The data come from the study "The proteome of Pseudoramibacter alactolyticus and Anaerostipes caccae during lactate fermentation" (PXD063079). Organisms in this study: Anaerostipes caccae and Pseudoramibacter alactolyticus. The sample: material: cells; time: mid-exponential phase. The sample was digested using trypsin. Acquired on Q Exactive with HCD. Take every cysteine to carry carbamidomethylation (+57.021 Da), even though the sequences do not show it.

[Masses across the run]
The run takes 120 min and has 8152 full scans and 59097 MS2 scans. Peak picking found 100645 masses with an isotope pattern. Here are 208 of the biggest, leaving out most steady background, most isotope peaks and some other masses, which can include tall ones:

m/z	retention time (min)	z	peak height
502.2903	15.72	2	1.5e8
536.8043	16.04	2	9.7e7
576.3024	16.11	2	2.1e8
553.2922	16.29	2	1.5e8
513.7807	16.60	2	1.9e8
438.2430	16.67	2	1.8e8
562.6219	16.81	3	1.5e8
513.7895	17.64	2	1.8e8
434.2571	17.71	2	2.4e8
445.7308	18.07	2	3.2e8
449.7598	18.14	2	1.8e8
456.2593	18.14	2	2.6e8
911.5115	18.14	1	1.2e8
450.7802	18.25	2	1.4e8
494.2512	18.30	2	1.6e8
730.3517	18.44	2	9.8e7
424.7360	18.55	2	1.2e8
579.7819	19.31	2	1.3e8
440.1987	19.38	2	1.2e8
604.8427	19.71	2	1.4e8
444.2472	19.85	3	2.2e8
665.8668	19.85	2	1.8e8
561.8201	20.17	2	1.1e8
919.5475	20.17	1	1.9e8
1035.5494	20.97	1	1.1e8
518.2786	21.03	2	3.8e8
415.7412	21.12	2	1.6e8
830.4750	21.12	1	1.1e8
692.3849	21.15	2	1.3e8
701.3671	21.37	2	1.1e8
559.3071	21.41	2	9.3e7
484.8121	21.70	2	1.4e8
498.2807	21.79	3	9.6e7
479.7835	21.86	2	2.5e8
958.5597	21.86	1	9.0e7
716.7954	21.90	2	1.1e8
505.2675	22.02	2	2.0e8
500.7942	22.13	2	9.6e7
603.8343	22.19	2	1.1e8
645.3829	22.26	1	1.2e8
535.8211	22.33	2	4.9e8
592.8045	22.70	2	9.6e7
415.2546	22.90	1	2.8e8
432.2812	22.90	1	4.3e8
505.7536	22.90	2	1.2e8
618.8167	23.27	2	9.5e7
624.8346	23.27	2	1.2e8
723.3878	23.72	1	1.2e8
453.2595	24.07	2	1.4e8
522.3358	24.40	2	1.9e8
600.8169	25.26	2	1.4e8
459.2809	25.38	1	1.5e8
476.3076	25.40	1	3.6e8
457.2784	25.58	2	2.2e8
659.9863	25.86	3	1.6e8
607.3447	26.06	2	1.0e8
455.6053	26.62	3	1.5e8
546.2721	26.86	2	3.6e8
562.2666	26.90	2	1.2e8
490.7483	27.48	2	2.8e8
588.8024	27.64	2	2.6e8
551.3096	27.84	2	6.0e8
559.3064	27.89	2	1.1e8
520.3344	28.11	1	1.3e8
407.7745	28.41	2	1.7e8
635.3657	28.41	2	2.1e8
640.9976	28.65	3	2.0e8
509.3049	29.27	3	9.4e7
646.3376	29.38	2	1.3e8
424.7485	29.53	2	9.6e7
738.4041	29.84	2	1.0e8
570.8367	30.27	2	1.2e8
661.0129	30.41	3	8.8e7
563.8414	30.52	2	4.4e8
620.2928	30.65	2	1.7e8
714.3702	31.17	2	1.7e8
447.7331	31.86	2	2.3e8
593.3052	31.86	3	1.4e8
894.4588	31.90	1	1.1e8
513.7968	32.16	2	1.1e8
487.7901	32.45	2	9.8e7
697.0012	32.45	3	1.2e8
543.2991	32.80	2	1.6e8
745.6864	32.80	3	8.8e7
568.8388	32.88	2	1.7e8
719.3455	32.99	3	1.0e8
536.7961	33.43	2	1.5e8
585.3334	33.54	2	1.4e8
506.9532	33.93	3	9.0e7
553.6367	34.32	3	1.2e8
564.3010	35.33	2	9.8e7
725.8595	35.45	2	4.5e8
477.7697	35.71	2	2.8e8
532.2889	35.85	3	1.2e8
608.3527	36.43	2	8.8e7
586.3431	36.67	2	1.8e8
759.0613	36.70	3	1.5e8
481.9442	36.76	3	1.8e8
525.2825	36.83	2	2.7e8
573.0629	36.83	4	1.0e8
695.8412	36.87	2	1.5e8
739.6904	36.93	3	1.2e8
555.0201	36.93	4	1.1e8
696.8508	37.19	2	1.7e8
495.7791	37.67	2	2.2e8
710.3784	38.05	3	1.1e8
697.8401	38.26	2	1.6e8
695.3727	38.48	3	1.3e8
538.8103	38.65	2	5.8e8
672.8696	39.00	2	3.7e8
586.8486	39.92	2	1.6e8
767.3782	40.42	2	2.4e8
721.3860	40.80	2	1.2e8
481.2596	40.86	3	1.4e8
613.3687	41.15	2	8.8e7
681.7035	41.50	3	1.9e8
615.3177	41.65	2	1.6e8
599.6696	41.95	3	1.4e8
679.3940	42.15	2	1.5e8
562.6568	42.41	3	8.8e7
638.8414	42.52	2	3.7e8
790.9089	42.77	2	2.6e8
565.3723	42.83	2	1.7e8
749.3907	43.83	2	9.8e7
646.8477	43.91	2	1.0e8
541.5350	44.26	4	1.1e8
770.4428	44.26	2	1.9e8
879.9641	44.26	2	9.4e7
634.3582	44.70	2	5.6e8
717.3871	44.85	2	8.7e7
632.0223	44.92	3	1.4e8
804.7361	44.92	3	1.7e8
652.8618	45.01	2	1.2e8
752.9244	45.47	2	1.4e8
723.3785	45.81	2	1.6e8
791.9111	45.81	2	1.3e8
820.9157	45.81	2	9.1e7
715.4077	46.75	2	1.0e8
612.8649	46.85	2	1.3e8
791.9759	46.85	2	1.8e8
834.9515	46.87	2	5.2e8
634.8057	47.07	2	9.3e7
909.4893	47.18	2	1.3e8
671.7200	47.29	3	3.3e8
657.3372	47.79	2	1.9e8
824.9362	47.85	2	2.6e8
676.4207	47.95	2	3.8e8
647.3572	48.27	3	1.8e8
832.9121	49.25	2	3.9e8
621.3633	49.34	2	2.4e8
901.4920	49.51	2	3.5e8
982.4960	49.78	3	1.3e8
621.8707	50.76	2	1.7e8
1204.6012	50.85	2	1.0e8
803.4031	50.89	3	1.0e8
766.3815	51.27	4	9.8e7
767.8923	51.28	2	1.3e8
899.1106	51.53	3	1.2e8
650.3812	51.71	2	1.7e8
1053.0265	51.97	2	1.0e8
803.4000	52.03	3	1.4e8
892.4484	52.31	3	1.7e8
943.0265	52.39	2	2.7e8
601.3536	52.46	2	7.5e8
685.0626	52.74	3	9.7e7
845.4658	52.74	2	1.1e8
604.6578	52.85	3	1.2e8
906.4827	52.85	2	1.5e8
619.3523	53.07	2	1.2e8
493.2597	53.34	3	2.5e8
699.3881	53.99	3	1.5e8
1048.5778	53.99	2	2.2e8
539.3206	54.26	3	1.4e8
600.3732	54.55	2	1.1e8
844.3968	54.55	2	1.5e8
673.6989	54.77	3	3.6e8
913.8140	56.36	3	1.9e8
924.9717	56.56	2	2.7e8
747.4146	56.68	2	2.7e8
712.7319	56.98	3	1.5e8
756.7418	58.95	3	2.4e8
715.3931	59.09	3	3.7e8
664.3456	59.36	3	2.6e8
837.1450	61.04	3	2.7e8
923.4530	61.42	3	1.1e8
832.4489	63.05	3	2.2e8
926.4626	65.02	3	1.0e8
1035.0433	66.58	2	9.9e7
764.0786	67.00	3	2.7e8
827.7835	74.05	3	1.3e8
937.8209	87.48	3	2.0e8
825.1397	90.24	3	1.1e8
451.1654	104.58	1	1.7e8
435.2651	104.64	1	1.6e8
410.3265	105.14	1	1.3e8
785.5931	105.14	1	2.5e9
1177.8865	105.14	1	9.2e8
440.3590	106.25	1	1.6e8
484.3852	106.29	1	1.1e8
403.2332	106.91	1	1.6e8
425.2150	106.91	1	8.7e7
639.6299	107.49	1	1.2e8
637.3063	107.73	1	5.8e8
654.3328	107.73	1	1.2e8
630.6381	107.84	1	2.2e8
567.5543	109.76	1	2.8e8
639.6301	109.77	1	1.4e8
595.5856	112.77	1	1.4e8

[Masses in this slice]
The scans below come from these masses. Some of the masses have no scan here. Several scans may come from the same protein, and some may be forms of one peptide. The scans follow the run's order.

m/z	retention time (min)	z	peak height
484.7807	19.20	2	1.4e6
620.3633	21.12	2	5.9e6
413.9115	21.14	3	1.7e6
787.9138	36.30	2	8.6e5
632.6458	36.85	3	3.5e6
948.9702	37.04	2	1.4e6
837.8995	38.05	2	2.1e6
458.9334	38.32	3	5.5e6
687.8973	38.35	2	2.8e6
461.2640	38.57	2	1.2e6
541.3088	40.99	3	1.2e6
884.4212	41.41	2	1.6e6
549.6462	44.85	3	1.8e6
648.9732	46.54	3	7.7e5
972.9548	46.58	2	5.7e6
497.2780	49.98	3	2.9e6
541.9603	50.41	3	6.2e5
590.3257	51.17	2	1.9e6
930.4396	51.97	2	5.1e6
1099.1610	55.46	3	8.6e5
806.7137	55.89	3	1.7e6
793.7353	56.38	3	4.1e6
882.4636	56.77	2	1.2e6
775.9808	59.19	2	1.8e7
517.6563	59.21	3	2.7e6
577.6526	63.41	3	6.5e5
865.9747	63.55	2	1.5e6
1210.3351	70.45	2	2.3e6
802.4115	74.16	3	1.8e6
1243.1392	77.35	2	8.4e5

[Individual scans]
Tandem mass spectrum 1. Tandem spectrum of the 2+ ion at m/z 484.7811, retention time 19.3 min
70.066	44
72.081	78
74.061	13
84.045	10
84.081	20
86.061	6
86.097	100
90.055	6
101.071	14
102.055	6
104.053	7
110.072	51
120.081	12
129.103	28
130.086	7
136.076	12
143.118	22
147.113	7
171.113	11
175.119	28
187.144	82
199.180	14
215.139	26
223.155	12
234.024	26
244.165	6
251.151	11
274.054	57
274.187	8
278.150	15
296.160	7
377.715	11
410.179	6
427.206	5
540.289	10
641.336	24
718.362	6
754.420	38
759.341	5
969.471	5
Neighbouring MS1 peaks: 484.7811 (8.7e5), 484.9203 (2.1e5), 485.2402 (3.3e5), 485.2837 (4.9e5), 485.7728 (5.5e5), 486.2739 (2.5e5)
Rank 1: TILTLHDR
Reliability: firm
Fragment annotation: [(86.097, "imm(L/I)"), (187.144, "a2"), (110.072, "imm(H)"), (754.420, "y6"), (175.119, "y1"), (215.139, "b2"), (641.336, "y5"), (74.061, "a1"), (223.155, "int(LH-CO)"), (251.151, "int(LH)"), (377.715, "y6²⁺"), (540.289, "y4"), (410.179, "y3-NH3"), (427.206, "y3")]

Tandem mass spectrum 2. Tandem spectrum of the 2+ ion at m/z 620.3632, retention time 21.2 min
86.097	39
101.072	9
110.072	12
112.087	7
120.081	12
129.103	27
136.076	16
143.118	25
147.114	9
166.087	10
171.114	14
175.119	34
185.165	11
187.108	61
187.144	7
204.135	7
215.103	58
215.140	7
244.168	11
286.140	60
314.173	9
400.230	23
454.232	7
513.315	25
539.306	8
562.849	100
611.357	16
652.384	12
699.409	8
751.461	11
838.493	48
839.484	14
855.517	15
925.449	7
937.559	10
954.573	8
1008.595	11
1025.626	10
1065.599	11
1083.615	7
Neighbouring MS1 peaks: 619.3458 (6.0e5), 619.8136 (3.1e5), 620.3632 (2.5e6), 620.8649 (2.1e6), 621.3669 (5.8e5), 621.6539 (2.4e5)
Rank 1: DVAVSVIRPQR
Reliability: firm
Fragment annotation: [(562.849, "y10²⁺"), (187.108, "a2"), (286.140, "b3"), (215.103, "b2"), (838.493, "y7-NH3"), (86.097, "imm(L/I)"), (175.119, "y1"), (143.118, "int(VA-CO)"), (513.315, "y9²⁺"), (400.230, "y3"), (611.357, "precursor-H2O²⁺"), (855.517, "y7"), (171.114, "int(VA)"), (652.384, "y5-NH3"), (751.461, "y6-NH3"), (1008.595, "y9-NH3"), (1065.599, "b10"), (937.559, "b9"), (1025.626, "y9"), (101.072, "imm(Q)"), (539.306, "y4-NH3"), (112.087, "imm(R-NH3)"), (454.232, "b5-H2O")]

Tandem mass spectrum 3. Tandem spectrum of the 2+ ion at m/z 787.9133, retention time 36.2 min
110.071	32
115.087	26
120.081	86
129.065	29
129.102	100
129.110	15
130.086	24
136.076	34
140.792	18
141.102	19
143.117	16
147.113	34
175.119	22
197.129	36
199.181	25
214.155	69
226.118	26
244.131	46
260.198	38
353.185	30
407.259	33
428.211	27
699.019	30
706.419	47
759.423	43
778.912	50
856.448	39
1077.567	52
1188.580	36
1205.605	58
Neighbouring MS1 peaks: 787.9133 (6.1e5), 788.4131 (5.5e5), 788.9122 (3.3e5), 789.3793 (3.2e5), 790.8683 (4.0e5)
Rank 1: QIQQANADGIEFLK
Reliability: good
Fragment annotation: [(129.102, "y1-H2O"), (120.081, "imm(F)"), (214.155, "a2"), (1205.605, "y11"), (1077.567, "y10"), (778.912, "precursor-H2O²⁺"), (706.419, "y6"), (260.198, "y2"), (1188.580, "y11-NH3"), (147.113, "y1"), (407.259, "y3"), (353.185, "b3-NH3"), (130.086, "y1-NH3")]

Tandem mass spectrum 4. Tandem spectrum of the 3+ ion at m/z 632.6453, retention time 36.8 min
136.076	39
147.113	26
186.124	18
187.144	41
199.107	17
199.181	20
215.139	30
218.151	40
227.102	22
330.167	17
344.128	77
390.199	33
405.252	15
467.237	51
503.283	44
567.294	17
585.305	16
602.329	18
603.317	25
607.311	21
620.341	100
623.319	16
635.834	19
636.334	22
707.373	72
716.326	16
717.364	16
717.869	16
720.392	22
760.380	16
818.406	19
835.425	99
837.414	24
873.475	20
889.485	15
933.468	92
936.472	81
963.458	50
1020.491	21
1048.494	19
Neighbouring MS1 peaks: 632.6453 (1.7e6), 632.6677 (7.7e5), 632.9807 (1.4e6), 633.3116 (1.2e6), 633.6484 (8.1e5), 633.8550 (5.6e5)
Rank 1: KLYSQPMDPEGFIGDAK
Reliability: firm
Fragment annotation: [(620.341, "b5"), (933.468, "y9"), (344.128, "int(PMD)"), (707.373, "y7"), (467.237, "y9²⁺"), (963.458, "b8"), (503.283, "y5"), (218.151, "y2"), (136.076, "imm(Y)"), (390.199, "y4"), (147.113, "y1"), (603.317, "b5-NH3"), (227.102, "int(PE)"), (1048.494, "y10"), (818.406, "y8-H2O"), (602.329, "b5-H2O"), (199.107, "int(PE-CO)"), (405.252, "b3")]

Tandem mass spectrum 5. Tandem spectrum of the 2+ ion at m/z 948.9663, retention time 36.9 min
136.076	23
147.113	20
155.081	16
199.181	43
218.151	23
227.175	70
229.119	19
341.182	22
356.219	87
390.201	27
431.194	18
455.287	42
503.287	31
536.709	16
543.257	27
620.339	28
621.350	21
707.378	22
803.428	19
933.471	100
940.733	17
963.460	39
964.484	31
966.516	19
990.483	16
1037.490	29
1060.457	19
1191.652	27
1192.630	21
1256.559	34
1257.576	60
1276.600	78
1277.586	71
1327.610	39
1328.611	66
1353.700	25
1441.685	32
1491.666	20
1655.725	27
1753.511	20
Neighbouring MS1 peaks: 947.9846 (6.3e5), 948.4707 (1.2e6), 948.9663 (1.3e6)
Rank 1: KLYSQPMDPEGFIGDAK via the M+1 peak
Reliability: firm
Fragment annotation: [(933.471, "y9"), (1276.600, "y12"), (963.460, "b8"), (503.287, "y5"), (620.339, "b5"), (390.201, "y4"), (136.076, "imm(Y)"), (218.151, "y2"), (707.378, "y7"), (1491.666, "y14"), (147.113, "y1"), (431.194, "int(PEGF)")]

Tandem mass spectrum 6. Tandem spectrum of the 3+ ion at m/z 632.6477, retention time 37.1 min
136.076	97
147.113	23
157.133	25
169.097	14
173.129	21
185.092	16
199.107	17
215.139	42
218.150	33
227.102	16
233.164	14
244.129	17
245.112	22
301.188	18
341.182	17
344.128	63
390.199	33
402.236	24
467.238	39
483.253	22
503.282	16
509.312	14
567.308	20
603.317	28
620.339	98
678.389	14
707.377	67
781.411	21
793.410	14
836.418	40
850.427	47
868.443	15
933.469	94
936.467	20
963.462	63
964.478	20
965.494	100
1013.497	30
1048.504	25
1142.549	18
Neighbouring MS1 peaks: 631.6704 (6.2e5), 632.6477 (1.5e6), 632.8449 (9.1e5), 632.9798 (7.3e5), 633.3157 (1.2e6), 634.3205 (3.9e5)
The same precursor as scan 4 and at about the same time. Recurring here: that scan's y1, y2, y4, y5, y7, y9, y9²⁺ and y10.
Rank 1: KLYSQPMDPEGFIGDAK
Reliability: firm
Fragment annotation: [(620.339, "b5"), (136.076, "imm(Y)"), (933.469, "y9"), (707.377, "y7"), (344.128, "int(PMD)"), (963.462, "b8"), (836.418, "y8"), (467.238, "y9²⁺"), (390.199, "y4"), (218.150, "y2"), (603.317, "b5-NH3"), (1048.504, "y10"), (147.113, "y1"), (199.107, "int(PE-CO)"), (227.102, "int(PE)"), (503.282, "y5")]

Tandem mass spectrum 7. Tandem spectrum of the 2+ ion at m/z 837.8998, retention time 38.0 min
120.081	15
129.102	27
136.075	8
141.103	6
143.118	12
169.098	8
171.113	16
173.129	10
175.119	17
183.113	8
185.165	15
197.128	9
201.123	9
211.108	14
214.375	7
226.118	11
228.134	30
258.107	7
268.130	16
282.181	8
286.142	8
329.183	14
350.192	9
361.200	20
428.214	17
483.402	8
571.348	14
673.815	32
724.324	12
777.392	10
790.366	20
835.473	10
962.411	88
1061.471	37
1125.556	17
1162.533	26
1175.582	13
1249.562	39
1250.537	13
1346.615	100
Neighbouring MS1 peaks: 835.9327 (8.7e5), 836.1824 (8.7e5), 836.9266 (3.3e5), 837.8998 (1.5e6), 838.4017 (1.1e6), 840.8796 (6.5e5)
Rank 1: INTPSTVGDNWEWR
Reliability: firm
Fragment annotation: [(1346.615, "y11"), (962.411, "y7"), (1249.562, "y10"), (1061.471, "y8"), (673.815, "y11²⁺"), (228.134, "b2"), (1162.533, "y9"), (790.366, "y5"), (361.200, "y2"), (175.119, "y1"), (268.130, "int(TPS-H2O)"), (329.183, "b3"), (211.108, "b2-NH3"), (173.129, "int(TV-CO)"), (201.123, "int(TV)"), (183.113, "int(TV-H2O)"), (286.142, "int(TPS)")]

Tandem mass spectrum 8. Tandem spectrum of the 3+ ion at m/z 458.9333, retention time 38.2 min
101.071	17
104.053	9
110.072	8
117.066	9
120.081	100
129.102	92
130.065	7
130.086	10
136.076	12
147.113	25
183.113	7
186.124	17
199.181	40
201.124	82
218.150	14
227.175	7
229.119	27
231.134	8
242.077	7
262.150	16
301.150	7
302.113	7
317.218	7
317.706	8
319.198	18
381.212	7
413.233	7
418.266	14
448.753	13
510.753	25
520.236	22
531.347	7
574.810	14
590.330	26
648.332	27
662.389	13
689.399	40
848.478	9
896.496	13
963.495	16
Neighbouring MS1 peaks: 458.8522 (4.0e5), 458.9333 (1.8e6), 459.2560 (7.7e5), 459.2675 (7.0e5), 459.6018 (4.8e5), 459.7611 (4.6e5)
Rank 1: LIGKDWMLVTAK
Reliability: firm
Fragment annotation: [(129.102, "y1-H2O"), (201.124, "y2-NH3"), (199.181, "a2"), (147.113, "y1"), (319.198, "y3"), (963.495, "y8"), (574.810, "y10²⁺"), (218.150, "y2"), (418.266, "y4"), (662.389, "y6"), (130.086, "y1-NH3"), (104.053, "imm(M)"), (848.478, "y7"), (301.150, "int(GKD)"), (531.347, "y5"), (227.175, "b2")]

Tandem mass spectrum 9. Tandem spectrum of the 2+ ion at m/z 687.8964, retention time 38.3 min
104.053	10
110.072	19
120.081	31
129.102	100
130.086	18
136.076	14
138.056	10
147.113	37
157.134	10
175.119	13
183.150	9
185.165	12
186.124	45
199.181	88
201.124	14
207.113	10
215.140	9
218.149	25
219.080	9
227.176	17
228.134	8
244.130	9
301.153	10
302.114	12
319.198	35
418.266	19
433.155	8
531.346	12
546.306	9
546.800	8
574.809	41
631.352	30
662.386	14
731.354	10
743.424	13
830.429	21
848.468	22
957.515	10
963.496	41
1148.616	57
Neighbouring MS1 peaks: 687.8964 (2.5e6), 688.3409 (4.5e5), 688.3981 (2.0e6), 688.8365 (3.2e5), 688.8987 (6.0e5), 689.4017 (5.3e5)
The same neutral mass as scan 8, in a different charge state and at about the same time. Recurring here: that scan's y2, y3, y4, y5, y6, y7, y8 and y10²⁺.
Rank 1: LIGKDWMLVTAK
Reliability: firm
Fragment annotation: [(129.102, "y1-H2O"), (199.181, "a2"), (1148.616, "y10"), (186.124, "int(GK)"), (963.496, "y8"), (574.809, "y10²⁺"), (147.113, "y1"), (319.198, "y3"), (631.352, "y11²⁺"), (218.149, "y2"), (848.468, "y7"), (418.266, "y4"), (130.086, "y1-NH3"), (227.176, "b2"), (662.386, "y6"), (201.124, "y2-NH3"), (531.346, "y5"), (302.114, "int(DW)"), (104.053, "imm(M)"), (301.153, "int(GKD)"), (957.515, "b8"), (546.306, "y9²⁺"), (244.130, "int(KD)"), (433.155, "int(DWM)")]

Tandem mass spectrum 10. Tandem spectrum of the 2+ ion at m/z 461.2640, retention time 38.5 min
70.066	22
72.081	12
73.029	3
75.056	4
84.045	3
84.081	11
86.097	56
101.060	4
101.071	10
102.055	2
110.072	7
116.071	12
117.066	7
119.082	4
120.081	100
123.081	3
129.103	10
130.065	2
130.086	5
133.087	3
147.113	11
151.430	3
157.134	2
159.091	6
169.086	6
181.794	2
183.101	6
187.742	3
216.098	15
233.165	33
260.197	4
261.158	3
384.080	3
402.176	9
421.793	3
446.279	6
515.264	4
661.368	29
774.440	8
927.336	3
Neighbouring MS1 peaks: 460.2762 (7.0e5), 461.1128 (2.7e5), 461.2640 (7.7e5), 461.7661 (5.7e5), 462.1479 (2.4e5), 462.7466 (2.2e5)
Rank 1: FLSQWLK
Reliability: firm
Fragment annotation: [(120.081, "imm(F)"), (86.097, "imm(L/I)"), (233.165, "a2"), (661.368, "y5"), (216.098, "int(SQ)"), (147.113, "y1"), (84.081, "imm(K-NH3)"), (101.071, "imm(Q)"), (129.103, "y1-H2O"), (402.176, "int(SQW)"), (774.440, "y6"), (446.279, "y3"), (159.091, "imm(W)"), (130.086, "y1-NH3"), (260.197, "y2"), (515.264, "int(LSQW)"), (84.045, "imm(Q-NH3)"), (261.158, "b2")]

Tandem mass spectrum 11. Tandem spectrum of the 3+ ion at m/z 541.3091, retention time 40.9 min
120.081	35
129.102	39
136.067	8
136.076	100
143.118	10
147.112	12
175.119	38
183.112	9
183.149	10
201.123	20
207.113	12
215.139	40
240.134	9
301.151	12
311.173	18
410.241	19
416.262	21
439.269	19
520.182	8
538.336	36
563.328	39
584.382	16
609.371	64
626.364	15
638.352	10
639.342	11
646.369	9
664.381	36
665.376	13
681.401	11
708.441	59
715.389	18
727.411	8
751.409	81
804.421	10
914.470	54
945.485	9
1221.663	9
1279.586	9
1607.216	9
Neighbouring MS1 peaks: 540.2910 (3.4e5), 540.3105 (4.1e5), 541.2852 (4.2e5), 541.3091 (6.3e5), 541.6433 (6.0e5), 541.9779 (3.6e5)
Rank 1: GLKPAAAVYSTFLQR
Reliability: firm
Fragment annotation: [(136.076, "imm(Y)"), (751.409, "y6"), (609.371, "b7"), (708.441, "b8"), (914.470, "y7"), (563.328, "y4"), (175.119, "y1"), (664.381, "y5"), (538.336, "b6"), (120.081, "imm(F)"), (416.262, "y3"), (410.241, "int(PAAAV)"), (311.173, "int(PAAA)"), (715.389, "b14-H2O²⁺"), (143.118, "a2"), (240.134, "int(PAA)"), (646.369, "y5-H2O")]

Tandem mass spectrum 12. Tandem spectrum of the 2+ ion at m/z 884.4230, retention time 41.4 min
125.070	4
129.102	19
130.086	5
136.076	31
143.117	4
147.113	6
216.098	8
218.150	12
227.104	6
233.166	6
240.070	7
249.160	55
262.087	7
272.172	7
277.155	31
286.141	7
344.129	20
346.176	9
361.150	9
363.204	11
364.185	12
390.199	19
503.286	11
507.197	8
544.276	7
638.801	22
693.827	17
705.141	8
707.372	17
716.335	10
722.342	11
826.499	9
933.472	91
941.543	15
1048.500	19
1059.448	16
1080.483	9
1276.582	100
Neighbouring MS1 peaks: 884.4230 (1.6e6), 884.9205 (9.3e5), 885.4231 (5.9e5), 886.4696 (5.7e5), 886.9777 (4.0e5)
Relative to scan 4, the neutral mass is about 128.08 Da lighter. Shared peaks include scan 4's y1, y2, y4, y5, y7, y9 and y10.
Rank 1: LYSQPMDPEGFIGDAK
Reliability: firm
Fragment annotation: [(1276.582, "y12"), (933.472, "y9"), (249.160, "a2"), (277.155, "b2"), (136.076, "imm(Y)"), (638.801, "y12²⁺"), (344.129, "int(PMD)"), (129.102, "y1-H2O"), (390.199, "y4"), (1048.500, "y10"), (707.372, "y7"), (693.827, "y13-H2O²⁺"), (218.150, "y2"), (364.185, "b3"), (503.286, "y5"), (346.176, "b3-H2O"), (216.098, "int(SQ)"), (544.276, "int(PEGFI)"), (286.141, "int(IGD)"), (227.104, "int(PE)"), (147.113, "y1"), (130.086, "y1-NH3")]

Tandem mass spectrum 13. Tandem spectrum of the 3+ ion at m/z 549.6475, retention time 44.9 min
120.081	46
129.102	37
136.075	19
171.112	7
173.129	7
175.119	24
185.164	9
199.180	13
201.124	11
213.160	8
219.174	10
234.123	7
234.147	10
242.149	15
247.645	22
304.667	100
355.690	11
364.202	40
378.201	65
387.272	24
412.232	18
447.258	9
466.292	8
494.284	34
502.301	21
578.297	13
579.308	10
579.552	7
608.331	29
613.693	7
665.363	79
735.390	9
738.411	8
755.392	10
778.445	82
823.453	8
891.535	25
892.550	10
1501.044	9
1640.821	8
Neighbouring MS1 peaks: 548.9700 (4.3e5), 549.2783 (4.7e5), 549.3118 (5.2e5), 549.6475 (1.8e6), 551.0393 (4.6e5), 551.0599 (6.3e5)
Rank 1: RLSHNFLLYDVLR via the M+1 peak
Reliability: firm
Fragment annotation: [(304.667, "b5²⁺"), (778.445, "y6"), (665.363, "y5"), (378.201, "b6²⁺"), (120.081, "imm(F)"), (494.284, "b4"), (608.331, "b5"), (891.535, "y7"), (387.272, "y3"), (175.119, "y1"), (247.645, "b4²⁺"), (502.301, "y4"), (136.075, "imm(Y)"), (201.124, "int(LS)"), (755.392, "b6"), (185.164, "int(VL-CO)"), (213.160, "int(VL)"), (466.292, "a4"), (173.129, "int(LS-CO)")]

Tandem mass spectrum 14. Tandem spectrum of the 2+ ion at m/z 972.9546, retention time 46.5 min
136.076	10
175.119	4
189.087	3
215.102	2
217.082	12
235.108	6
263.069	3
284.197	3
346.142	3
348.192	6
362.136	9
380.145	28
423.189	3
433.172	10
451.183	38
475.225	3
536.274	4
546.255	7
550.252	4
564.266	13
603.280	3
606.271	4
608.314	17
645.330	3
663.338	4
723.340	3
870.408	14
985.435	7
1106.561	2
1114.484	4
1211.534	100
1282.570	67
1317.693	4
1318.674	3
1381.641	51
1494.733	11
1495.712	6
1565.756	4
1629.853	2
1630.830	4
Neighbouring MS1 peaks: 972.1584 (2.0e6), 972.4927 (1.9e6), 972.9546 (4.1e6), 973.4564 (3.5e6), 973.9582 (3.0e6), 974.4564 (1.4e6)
Rank 1: SEYAIVAPEDFDQSAFR
Reliability: firm
Fragment annotation: [(1211.534, "y10"), (1282.570, "y11"), (1381.641, "y12"), (451.183, "b4"), (380.145, "b3"), (608.314, "y5"), (870.408, "y7"), (564.266, "b5"), (217.082, "b2"), (1494.733, "y13"), (136.076, "imm(Y)"), (433.172, "b4-H2O"), (362.136, "b3-H2O"), (546.255, "b5-H2O"), (985.435, "y8"), (348.192, "int(YAI)"), (235.108, "int(YA)"), (663.338, "b6"), (536.274, "a5"), (1114.484, "y9"), (606.271, "y10²⁺"), (1565.756, "y14"), (175.119, "y1"), (423.189, "a4"), (189.087, "a2"), (645.330, "b6-H2O"), (284.197, "int(AIV)"), (723.340, "y6")]

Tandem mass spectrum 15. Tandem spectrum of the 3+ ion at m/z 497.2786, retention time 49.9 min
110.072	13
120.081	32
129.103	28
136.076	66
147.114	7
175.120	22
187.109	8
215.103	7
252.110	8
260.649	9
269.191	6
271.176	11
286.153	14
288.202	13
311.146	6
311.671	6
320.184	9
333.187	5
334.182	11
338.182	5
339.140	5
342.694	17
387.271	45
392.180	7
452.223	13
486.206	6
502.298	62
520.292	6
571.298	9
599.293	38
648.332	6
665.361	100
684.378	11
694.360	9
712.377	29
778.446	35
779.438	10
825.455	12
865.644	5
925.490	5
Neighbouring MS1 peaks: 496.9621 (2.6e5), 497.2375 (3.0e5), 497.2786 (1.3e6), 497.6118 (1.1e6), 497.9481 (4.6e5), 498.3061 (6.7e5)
Rank 1: LSHNFLLYDVLR
Reliability: firm
Fragment annotation: [(665.361, "y5"), (136.076, "imm(Y)"), (502.298, "y4"), (387.271, "y3"), (599.293, "b5"), (778.446, "y6"), (120.081, "imm(F)"), (712.377, "b6"), (175.120, "y1"), (110.072, "imm(H)"), (288.202, "y2"), (452.223, "b4"), (825.455, "b7"), (684.378, "a6"), (271.176, "y2-NH3"), (694.360, "b6-H2O"), (571.298, "a5"), (252.110, "int(HN)"), (187.109, "int(DV-CO)"), (392.180, "int(LYD)"), (215.103, "int(DV)"), (486.206, "int(SHNF)"), (648.332, "y5-NH3"), (333.187, "y5²⁺"), (339.140, "int(SHN)"), (338.182, "b3")]

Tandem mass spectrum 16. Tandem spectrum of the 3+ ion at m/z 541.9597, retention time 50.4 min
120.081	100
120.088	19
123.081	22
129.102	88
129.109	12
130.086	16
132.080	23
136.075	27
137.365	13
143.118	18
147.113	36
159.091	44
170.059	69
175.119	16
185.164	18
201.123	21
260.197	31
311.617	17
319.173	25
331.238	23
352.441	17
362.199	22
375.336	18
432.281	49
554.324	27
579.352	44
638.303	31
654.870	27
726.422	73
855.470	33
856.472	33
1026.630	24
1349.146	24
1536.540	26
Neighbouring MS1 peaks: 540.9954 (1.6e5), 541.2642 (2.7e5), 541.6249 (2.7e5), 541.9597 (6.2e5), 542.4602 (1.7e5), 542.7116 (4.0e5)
Rank 1: WEKGPGLEFFTALK via the M+1 peak
Reliability: firm
Fragment annotation: [(120.081, "imm(F)"), (129.102, "y1-H2O"), (726.422, "y6"), (432.281, "y4"), (579.352, "y5"), (159.091, "imm(W)"), (147.113, "y1"), (856.472, "y7+i"), (855.470, "y7"), (260.197, "y2"), (638.303, "b6-NH3"), (331.238, "y3"), (130.086, "y1-NH3")]

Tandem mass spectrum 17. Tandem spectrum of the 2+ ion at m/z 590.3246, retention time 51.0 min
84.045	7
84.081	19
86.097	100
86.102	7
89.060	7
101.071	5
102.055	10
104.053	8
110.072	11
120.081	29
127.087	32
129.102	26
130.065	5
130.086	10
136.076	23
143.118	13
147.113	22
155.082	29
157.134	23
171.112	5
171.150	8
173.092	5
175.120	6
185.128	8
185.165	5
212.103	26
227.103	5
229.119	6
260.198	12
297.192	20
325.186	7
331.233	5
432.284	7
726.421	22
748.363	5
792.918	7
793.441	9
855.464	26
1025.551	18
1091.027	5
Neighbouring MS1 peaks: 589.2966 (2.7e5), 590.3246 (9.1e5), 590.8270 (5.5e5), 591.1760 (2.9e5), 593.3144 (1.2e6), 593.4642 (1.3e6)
Rank 1: GPGLEFFTALK
Reliability: firm
Fragment annotation: [(86.097, "imm(L/I)"), (127.087, "a2"), (155.082, "b2"), (120.081, "imm(F)"), (129.102, "y1-H2O"), (855.464, "y7"), (212.103, "b3"), (157.134, "int(AL-CO)"), (726.421, "y6"), (147.113, "y1"), (297.192, "a4"), (84.081, "imm(K-NH3)"), (143.118, "int(GL-CO)"), (260.198, "y2"), (102.055, "imm(E)"), (130.086, "y1-NH3"), (185.128, "int(AL)"), (325.186, "b4"), (84.045, "imm(E-H2O)"), (432.284, "y4"), (748.363, "b7"), (331.233, "y3"), (173.092, "int(TA)"), (171.112, "int(GL)")]

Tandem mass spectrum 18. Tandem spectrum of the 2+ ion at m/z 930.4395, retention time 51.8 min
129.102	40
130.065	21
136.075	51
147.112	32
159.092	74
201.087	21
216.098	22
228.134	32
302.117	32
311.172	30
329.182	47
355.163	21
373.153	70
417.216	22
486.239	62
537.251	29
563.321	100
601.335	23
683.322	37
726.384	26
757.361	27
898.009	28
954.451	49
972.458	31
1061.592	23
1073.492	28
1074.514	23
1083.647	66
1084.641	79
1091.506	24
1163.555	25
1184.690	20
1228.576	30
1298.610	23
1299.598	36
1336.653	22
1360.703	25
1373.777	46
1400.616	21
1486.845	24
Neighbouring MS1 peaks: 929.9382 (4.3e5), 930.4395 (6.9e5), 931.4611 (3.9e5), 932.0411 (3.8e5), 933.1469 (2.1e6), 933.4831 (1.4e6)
Rank 1: INTMTASWGGFGVM(+15.99)WGK via the M+1 peak
Reliability: fair
Alternative assignments: INTMTASWGGFGVMW(+15.99)GK via the M+1 peak [speculative]
Fragment annotation for the first candidate: [(159.092, "imm(W)"), (954.451, "y9"), (329.182, "b3"), (129.102, "y1-H2O"), (228.134, "b2"), (147.112, "y1"), (311.172, "b3-H2O"), (537.251, "y4"), (1298.610, "y12")]

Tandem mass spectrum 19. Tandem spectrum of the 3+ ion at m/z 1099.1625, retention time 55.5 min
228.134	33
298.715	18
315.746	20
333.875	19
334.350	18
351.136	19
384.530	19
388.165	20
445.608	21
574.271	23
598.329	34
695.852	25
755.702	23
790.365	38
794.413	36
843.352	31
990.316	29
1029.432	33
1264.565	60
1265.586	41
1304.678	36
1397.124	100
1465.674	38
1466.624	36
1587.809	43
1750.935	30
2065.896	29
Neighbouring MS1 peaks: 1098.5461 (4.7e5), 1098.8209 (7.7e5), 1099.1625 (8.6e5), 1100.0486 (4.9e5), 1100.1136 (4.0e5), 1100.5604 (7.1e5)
Rank 1: VQGGCPPDAFAENGQLWSN(+0.98)PVYDWEYHR via the M+2 peak
Reliability: speculative
Alternative assignments: VQGGCPPDAFAENGQLWSNPVYDWEYHR via the M+3 peak [speculative]
Fragment annotation for the first candidate: [(1264.565, "y9"), (790.365, "y5"), (1466.624, "y11"), (1029.432, "b10"), (228.134, "b2")]

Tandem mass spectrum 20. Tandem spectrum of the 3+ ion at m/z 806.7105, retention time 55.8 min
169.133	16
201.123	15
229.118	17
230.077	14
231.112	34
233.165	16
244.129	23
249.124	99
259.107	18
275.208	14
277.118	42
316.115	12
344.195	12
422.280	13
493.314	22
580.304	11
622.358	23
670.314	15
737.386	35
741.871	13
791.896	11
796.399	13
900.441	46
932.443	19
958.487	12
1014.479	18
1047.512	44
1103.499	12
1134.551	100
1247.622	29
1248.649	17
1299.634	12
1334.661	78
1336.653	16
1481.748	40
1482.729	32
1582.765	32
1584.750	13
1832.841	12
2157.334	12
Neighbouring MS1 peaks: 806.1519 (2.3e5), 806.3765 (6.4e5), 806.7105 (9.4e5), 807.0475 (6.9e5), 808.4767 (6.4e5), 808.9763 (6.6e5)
Rank 1: EFIDNSETFSLSFYDEAFKK via the M+1 peak
Reliability: good
Alternative assignments: EFIDN(+0.98)SETFSLSFYDEAFKK [speculative]
Fragment annotation for the first candidate: [(1134.551, "y9"), (249.124, "a2"), (1334.661, "y11"), (900.441, "y7"), (1047.512, "y8"), (277.118, "b2"), (1481.748, "y12"), (737.386, "y6"), (1582.765, "y13"), (1247.622, "y10"), (622.358, "y5"), (493.314, "y4"), (1014.479, "y17²⁺"), (259.107, "b2-H2O"), (229.118, "int(ID)"), (201.123, "int(SL)"), (230.077, "int(DN)"), (275.208, "y2"), (422.280, "y3"), (316.115, "int(DEA)"), (791.896, "y13²⁺")]

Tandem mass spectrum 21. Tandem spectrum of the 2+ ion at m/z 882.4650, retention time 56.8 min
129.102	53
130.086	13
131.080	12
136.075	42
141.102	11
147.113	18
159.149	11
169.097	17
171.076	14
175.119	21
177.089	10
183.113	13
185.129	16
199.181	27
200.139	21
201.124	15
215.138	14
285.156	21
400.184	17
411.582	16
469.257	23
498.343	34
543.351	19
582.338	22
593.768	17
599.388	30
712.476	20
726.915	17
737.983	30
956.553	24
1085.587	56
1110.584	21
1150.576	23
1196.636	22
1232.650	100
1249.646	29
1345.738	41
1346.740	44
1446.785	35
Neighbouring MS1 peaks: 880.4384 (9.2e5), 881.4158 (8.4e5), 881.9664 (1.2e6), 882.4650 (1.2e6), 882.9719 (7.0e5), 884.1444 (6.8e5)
Rank 1: GTASTLFEDELTPILR via the M+1 peak
Reliability: firm
Fragment annotation: [(1232.650, "y10"), (1085.587, "y9"), (1346.740, "y11+i"), (1345.738, "y11"), (1446.785, "y12"), (498.343, "y4"), (599.388, "y5"), (956.553, "y8"), (175.119, "y1"), (712.476, "y6"), (400.184, "b5-H2O"), (131.080, "a2")]

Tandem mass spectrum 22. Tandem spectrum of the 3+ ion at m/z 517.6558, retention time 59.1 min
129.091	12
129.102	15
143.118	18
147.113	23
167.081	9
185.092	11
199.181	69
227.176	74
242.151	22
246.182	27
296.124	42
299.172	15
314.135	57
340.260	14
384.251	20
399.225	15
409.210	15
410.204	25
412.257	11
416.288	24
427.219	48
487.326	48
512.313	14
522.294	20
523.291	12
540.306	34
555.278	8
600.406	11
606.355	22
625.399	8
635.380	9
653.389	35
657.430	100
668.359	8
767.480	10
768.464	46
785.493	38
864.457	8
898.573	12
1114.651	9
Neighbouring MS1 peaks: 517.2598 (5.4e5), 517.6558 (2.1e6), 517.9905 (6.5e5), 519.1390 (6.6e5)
Rank 1: IIIPSEIQGIAGLVK
Reliability: firm
Fragment annotation: [(657.430, "y7"), (227.176, "b2"), (199.181, "a2"), (314.135, "int(PSE)"), (487.326, "y5"), (427.219, "int(IPSE)"), (768.464, "y8-NH3"), (296.124, "int(PSE-H2O)"), (785.493, "y8"), (653.389, "b6"), (246.182, "y2"), (416.288, "y4"), (147.113, "y1"), (242.151, "int(IQ)"), (606.355, "y12²⁺"), (129.102, "y1-H2O"), (299.172, "int(IQG)"), (340.260, "b3"), (898.573, "y9"), (185.092, "int(PS)"), (412.257, "int(IQGI)"), (600.406, "y6"), (167.081, "int(PS-H2O)"), (1114.651, "y11"), (635.380, "b6-H2O"), (555.278, "int(PSEIQ)")]

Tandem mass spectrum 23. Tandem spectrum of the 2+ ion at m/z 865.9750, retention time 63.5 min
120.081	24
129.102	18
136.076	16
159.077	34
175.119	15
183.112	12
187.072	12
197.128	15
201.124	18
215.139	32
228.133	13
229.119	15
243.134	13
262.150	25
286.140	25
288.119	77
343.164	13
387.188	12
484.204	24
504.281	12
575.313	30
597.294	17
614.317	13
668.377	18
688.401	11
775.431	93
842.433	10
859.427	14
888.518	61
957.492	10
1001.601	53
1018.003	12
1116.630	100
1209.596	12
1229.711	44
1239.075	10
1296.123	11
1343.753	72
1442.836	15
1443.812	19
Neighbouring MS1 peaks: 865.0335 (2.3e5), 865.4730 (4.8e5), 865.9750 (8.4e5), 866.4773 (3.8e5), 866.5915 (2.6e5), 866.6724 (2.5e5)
Rank 1: TGEVNLDLISLALESR via the M+1 peak
Reliability: firm
Fragment annotation: [(1116.630, "y10"), (775.431, "y7"), (288.119, "b3"), (1343.753, "y12"), (888.518, "y8"), (1001.601, "y9"), (1229.711, "y11"), (159.077, "b2"), (215.139, "int(LE-CO)"), (575.313, "y5"), (286.140, "int(GEV)"), (262.150, "y2"), (484.204, "b5-NH3"), (201.124, "int(IS)"), (597.294, "b6-NH3"), (175.119, "y1"), (229.119, "int(EV)"), (1442.836, "y13"), (243.134, "int(LE)"), (228.133, "int(NL)"), (343.164, "int(EVN)"), (614.317, "b6"), (187.072, "int(GE)"), (504.281, "y4"), (387.188, "b4"), (183.112, "int(IS-H2O)"), (688.401, "y6"), (842.433, "b8")]

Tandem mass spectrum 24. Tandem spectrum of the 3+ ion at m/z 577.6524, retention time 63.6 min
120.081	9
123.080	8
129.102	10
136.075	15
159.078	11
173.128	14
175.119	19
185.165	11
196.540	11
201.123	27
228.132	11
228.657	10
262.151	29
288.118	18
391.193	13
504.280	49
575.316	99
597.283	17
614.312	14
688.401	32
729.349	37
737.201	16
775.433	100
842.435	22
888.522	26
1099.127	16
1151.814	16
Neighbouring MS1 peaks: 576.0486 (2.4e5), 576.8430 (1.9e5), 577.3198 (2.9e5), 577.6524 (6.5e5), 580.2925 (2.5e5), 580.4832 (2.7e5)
Rank 1: TGEVNLDLISLALESR via the M+1 peak
Reliability: firm
Fragment annotation: [(775.433, "y7"), (575.316, "y5"), (504.280, "y4"), (729.349, "b7"), (688.401, "y6"), (262.151, "y2"), (201.123, "int(IS)"), (888.522, "y8"), (842.435, "b8"), (175.119, "y1"), (288.118, "b3"), (597.283, "b6-NH3"), (173.128, "int(IS-CO)"), (614.312, "b6"), (391.193, "y3"), (159.078, "b2")]

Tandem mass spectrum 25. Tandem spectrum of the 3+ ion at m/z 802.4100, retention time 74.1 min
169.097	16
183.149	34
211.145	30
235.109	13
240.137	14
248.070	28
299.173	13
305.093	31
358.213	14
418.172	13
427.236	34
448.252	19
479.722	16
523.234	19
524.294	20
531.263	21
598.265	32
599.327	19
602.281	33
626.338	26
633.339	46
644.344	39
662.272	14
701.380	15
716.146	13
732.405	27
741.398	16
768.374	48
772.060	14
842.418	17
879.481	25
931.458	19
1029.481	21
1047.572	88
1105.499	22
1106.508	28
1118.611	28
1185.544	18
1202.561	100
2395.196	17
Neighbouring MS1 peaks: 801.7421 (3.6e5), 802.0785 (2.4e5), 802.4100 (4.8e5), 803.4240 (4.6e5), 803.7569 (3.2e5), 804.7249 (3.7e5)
Rank 1: SCGILLPIFSLPSSYGIGCFSK via the M+2 peak
Reliability: good
Fragment annotation: [(1202.561, "y11"), (768.374, "y7"), (644.344, "b6"), (598.265, "y5"), (305.093, "b3"), (248.070, "b2"), (1106.508, "y10+i"), (626.338, "b6-H2O"), (1105.499, "y10"), (531.263, "b5"), (523.234, "y4-H2O"), (741.398, "b7"), (358.213, "int(PIF)"), (418.172, "b4")]

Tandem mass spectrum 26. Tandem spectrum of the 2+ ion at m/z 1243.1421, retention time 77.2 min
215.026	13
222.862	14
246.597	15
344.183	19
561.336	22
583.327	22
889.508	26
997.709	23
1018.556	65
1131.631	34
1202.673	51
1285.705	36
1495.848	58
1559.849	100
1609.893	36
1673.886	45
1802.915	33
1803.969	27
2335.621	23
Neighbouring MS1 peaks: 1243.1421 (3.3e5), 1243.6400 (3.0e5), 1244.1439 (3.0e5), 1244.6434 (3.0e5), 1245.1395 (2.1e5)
Rank 1: LYSYGVENPIM(+15.99)AIENLTATTLR
Reliability: good
Fragment annotation: [(1559.849, "y14"), (1018.556, "y9"), (1495.848, "y14-CH4SO"), (1202.673, "y11"), (1673.886, "y15"), (1609.893, "y15-CH4SO"), (1285.705, "y12-CH4SO"), (1131.631, "y10"), (1802.915, "y16"), (889.508, "y8"), (561.336, "y5")]

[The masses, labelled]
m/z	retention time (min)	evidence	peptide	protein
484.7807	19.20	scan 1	TILTLHDR	malQ
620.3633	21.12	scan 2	DVAVSVIRPQR	Flavin reductase like domain-containing protein (B0MCR2)
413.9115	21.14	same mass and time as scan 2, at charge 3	DVAVSVIRPQR	Flavin reductase like domain-containing protein (B0MCR2)
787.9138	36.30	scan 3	QIQQANADGIEFLK	SPFH/Band 7/PHB domain protein (B0M9L6)
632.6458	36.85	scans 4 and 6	KLYSQPMDPEGFIGDAK	Flavin reductase like domain-containing protein (B0MCR2)
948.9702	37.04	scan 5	KLYSQPMDPEGFIGDAK via the M+1 peak	Flavin reductase like domain-containing protein (B0MCR2)
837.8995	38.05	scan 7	INTPSTVGDNWEWR	malQ
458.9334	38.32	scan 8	LIGKDWMLVTAK	Flavin reductase like domain-containing protein (B0MCR2)
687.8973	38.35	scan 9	LIGKDWMLVTAK	Flavin reductase like domain-containing protein (B0MCR2)
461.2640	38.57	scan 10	FLSQWLK	malQ
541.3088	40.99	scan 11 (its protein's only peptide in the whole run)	GLKPAAAVYSTFLQR	dxs (rests on one peptide)
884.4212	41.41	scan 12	LYSQPMDPEGFIGDAK	Flavin reductase like domain-containing protein (B0MCR2)
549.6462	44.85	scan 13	RLSHNFLLYDVLR via the M+1 peak	malQ
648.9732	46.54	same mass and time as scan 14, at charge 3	SEYAIVAPEDFDQSAFR	Flavin reductase like domain-containing protein (B0MCR2)
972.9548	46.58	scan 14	SEYAIVAPEDFDQSAFR	Flavin reductase like domain-containing protein (B0MCR2)
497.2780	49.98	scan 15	LSHNFLLYDVLR	malQ
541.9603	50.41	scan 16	WEKGPGLEFFTALK via the M+1 peak	malQ
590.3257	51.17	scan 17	GPGLEFFTALK	malQ
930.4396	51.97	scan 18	INTMTASWGGFGVM(+15.99)WGK via the M+1 peak (site uncertain)	Flavin reductase like domain-containing protein (B0MCR2)
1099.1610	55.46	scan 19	VQGGCPPDAFAENGQLWSN(+0.98)PVYDWEYHR via the M+2 peak (only a guess)	malQ, if the peptide is right
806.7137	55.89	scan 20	EFIDNSETFSLSFYDEAFKK via the M+1 peak	Flavin reductase like domain-containing protein (B0MCR2)
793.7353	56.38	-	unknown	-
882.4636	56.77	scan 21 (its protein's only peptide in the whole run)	GTASTLFEDELTPILR via the M+1 peak	dxs (rests on one peptide)
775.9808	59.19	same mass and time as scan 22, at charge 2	IIIPSEIQGIAGLVK	SPFH/Band 7/PHB domain protein (B0M9L6)
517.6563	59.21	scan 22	IIIPSEIQGIAGLVK	SPFH/Band 7/PHB domain protein (B0M9L6)
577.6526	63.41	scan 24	TGEVNLDLISLALESR via the M+1 peak	malQ
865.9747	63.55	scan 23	TGEVNLDLISLALESR via the M+1 peak	malQ
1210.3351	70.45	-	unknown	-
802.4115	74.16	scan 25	SCGILLPIFSLPSSYGIGCFSK via the M+2 peak	malQ
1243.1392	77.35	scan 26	LYSYGVENPIM(+15.99)AIENLTATTLR	SPFH/Band 7/PHB domain protein (B0M9L6)

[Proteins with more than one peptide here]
- Scans 1, 7, 10, 13, 15, 16, 17, 23, 24 and 25: 9 peptides of 4-alpha-glucanotransferase (malQ, B0MEM1, Anaerostipes caccae). These scans cover residues 3-24, 160-166, 247-259, 284-297, 392-407, 427-440 and 453-460 of its 471 residues. Scan 19 may belong here too.
- Scans 2, 4, 5, 6, 8, 9, 12, 14, 18 and 20: 7 peptides of Flavin reductase like domain-containing protein (ANACAC_01354, B0MCR2, Anaerostipes caccae). These scans cover residues 28-56, 62-89, 93-112 and 155-171 of its 199 residues.
- Scans 3, 22 and 26: 3 peptides of SPFH/Band 7/PHB domain protein (ANACAC_00235, B0M9L6, Anaerostipes caccae). These scans cover residues 83-104, 229-242 and 270-284 of its 310 residues.
- Scans 11 and 21: 2 peptides of 1-deoxy-D-xylulose-5-phosphate synthase (dxs, B0MDR7, Anaerostipes caccae). These scans cover residues 383-397 and 478-493 of its 627 residues.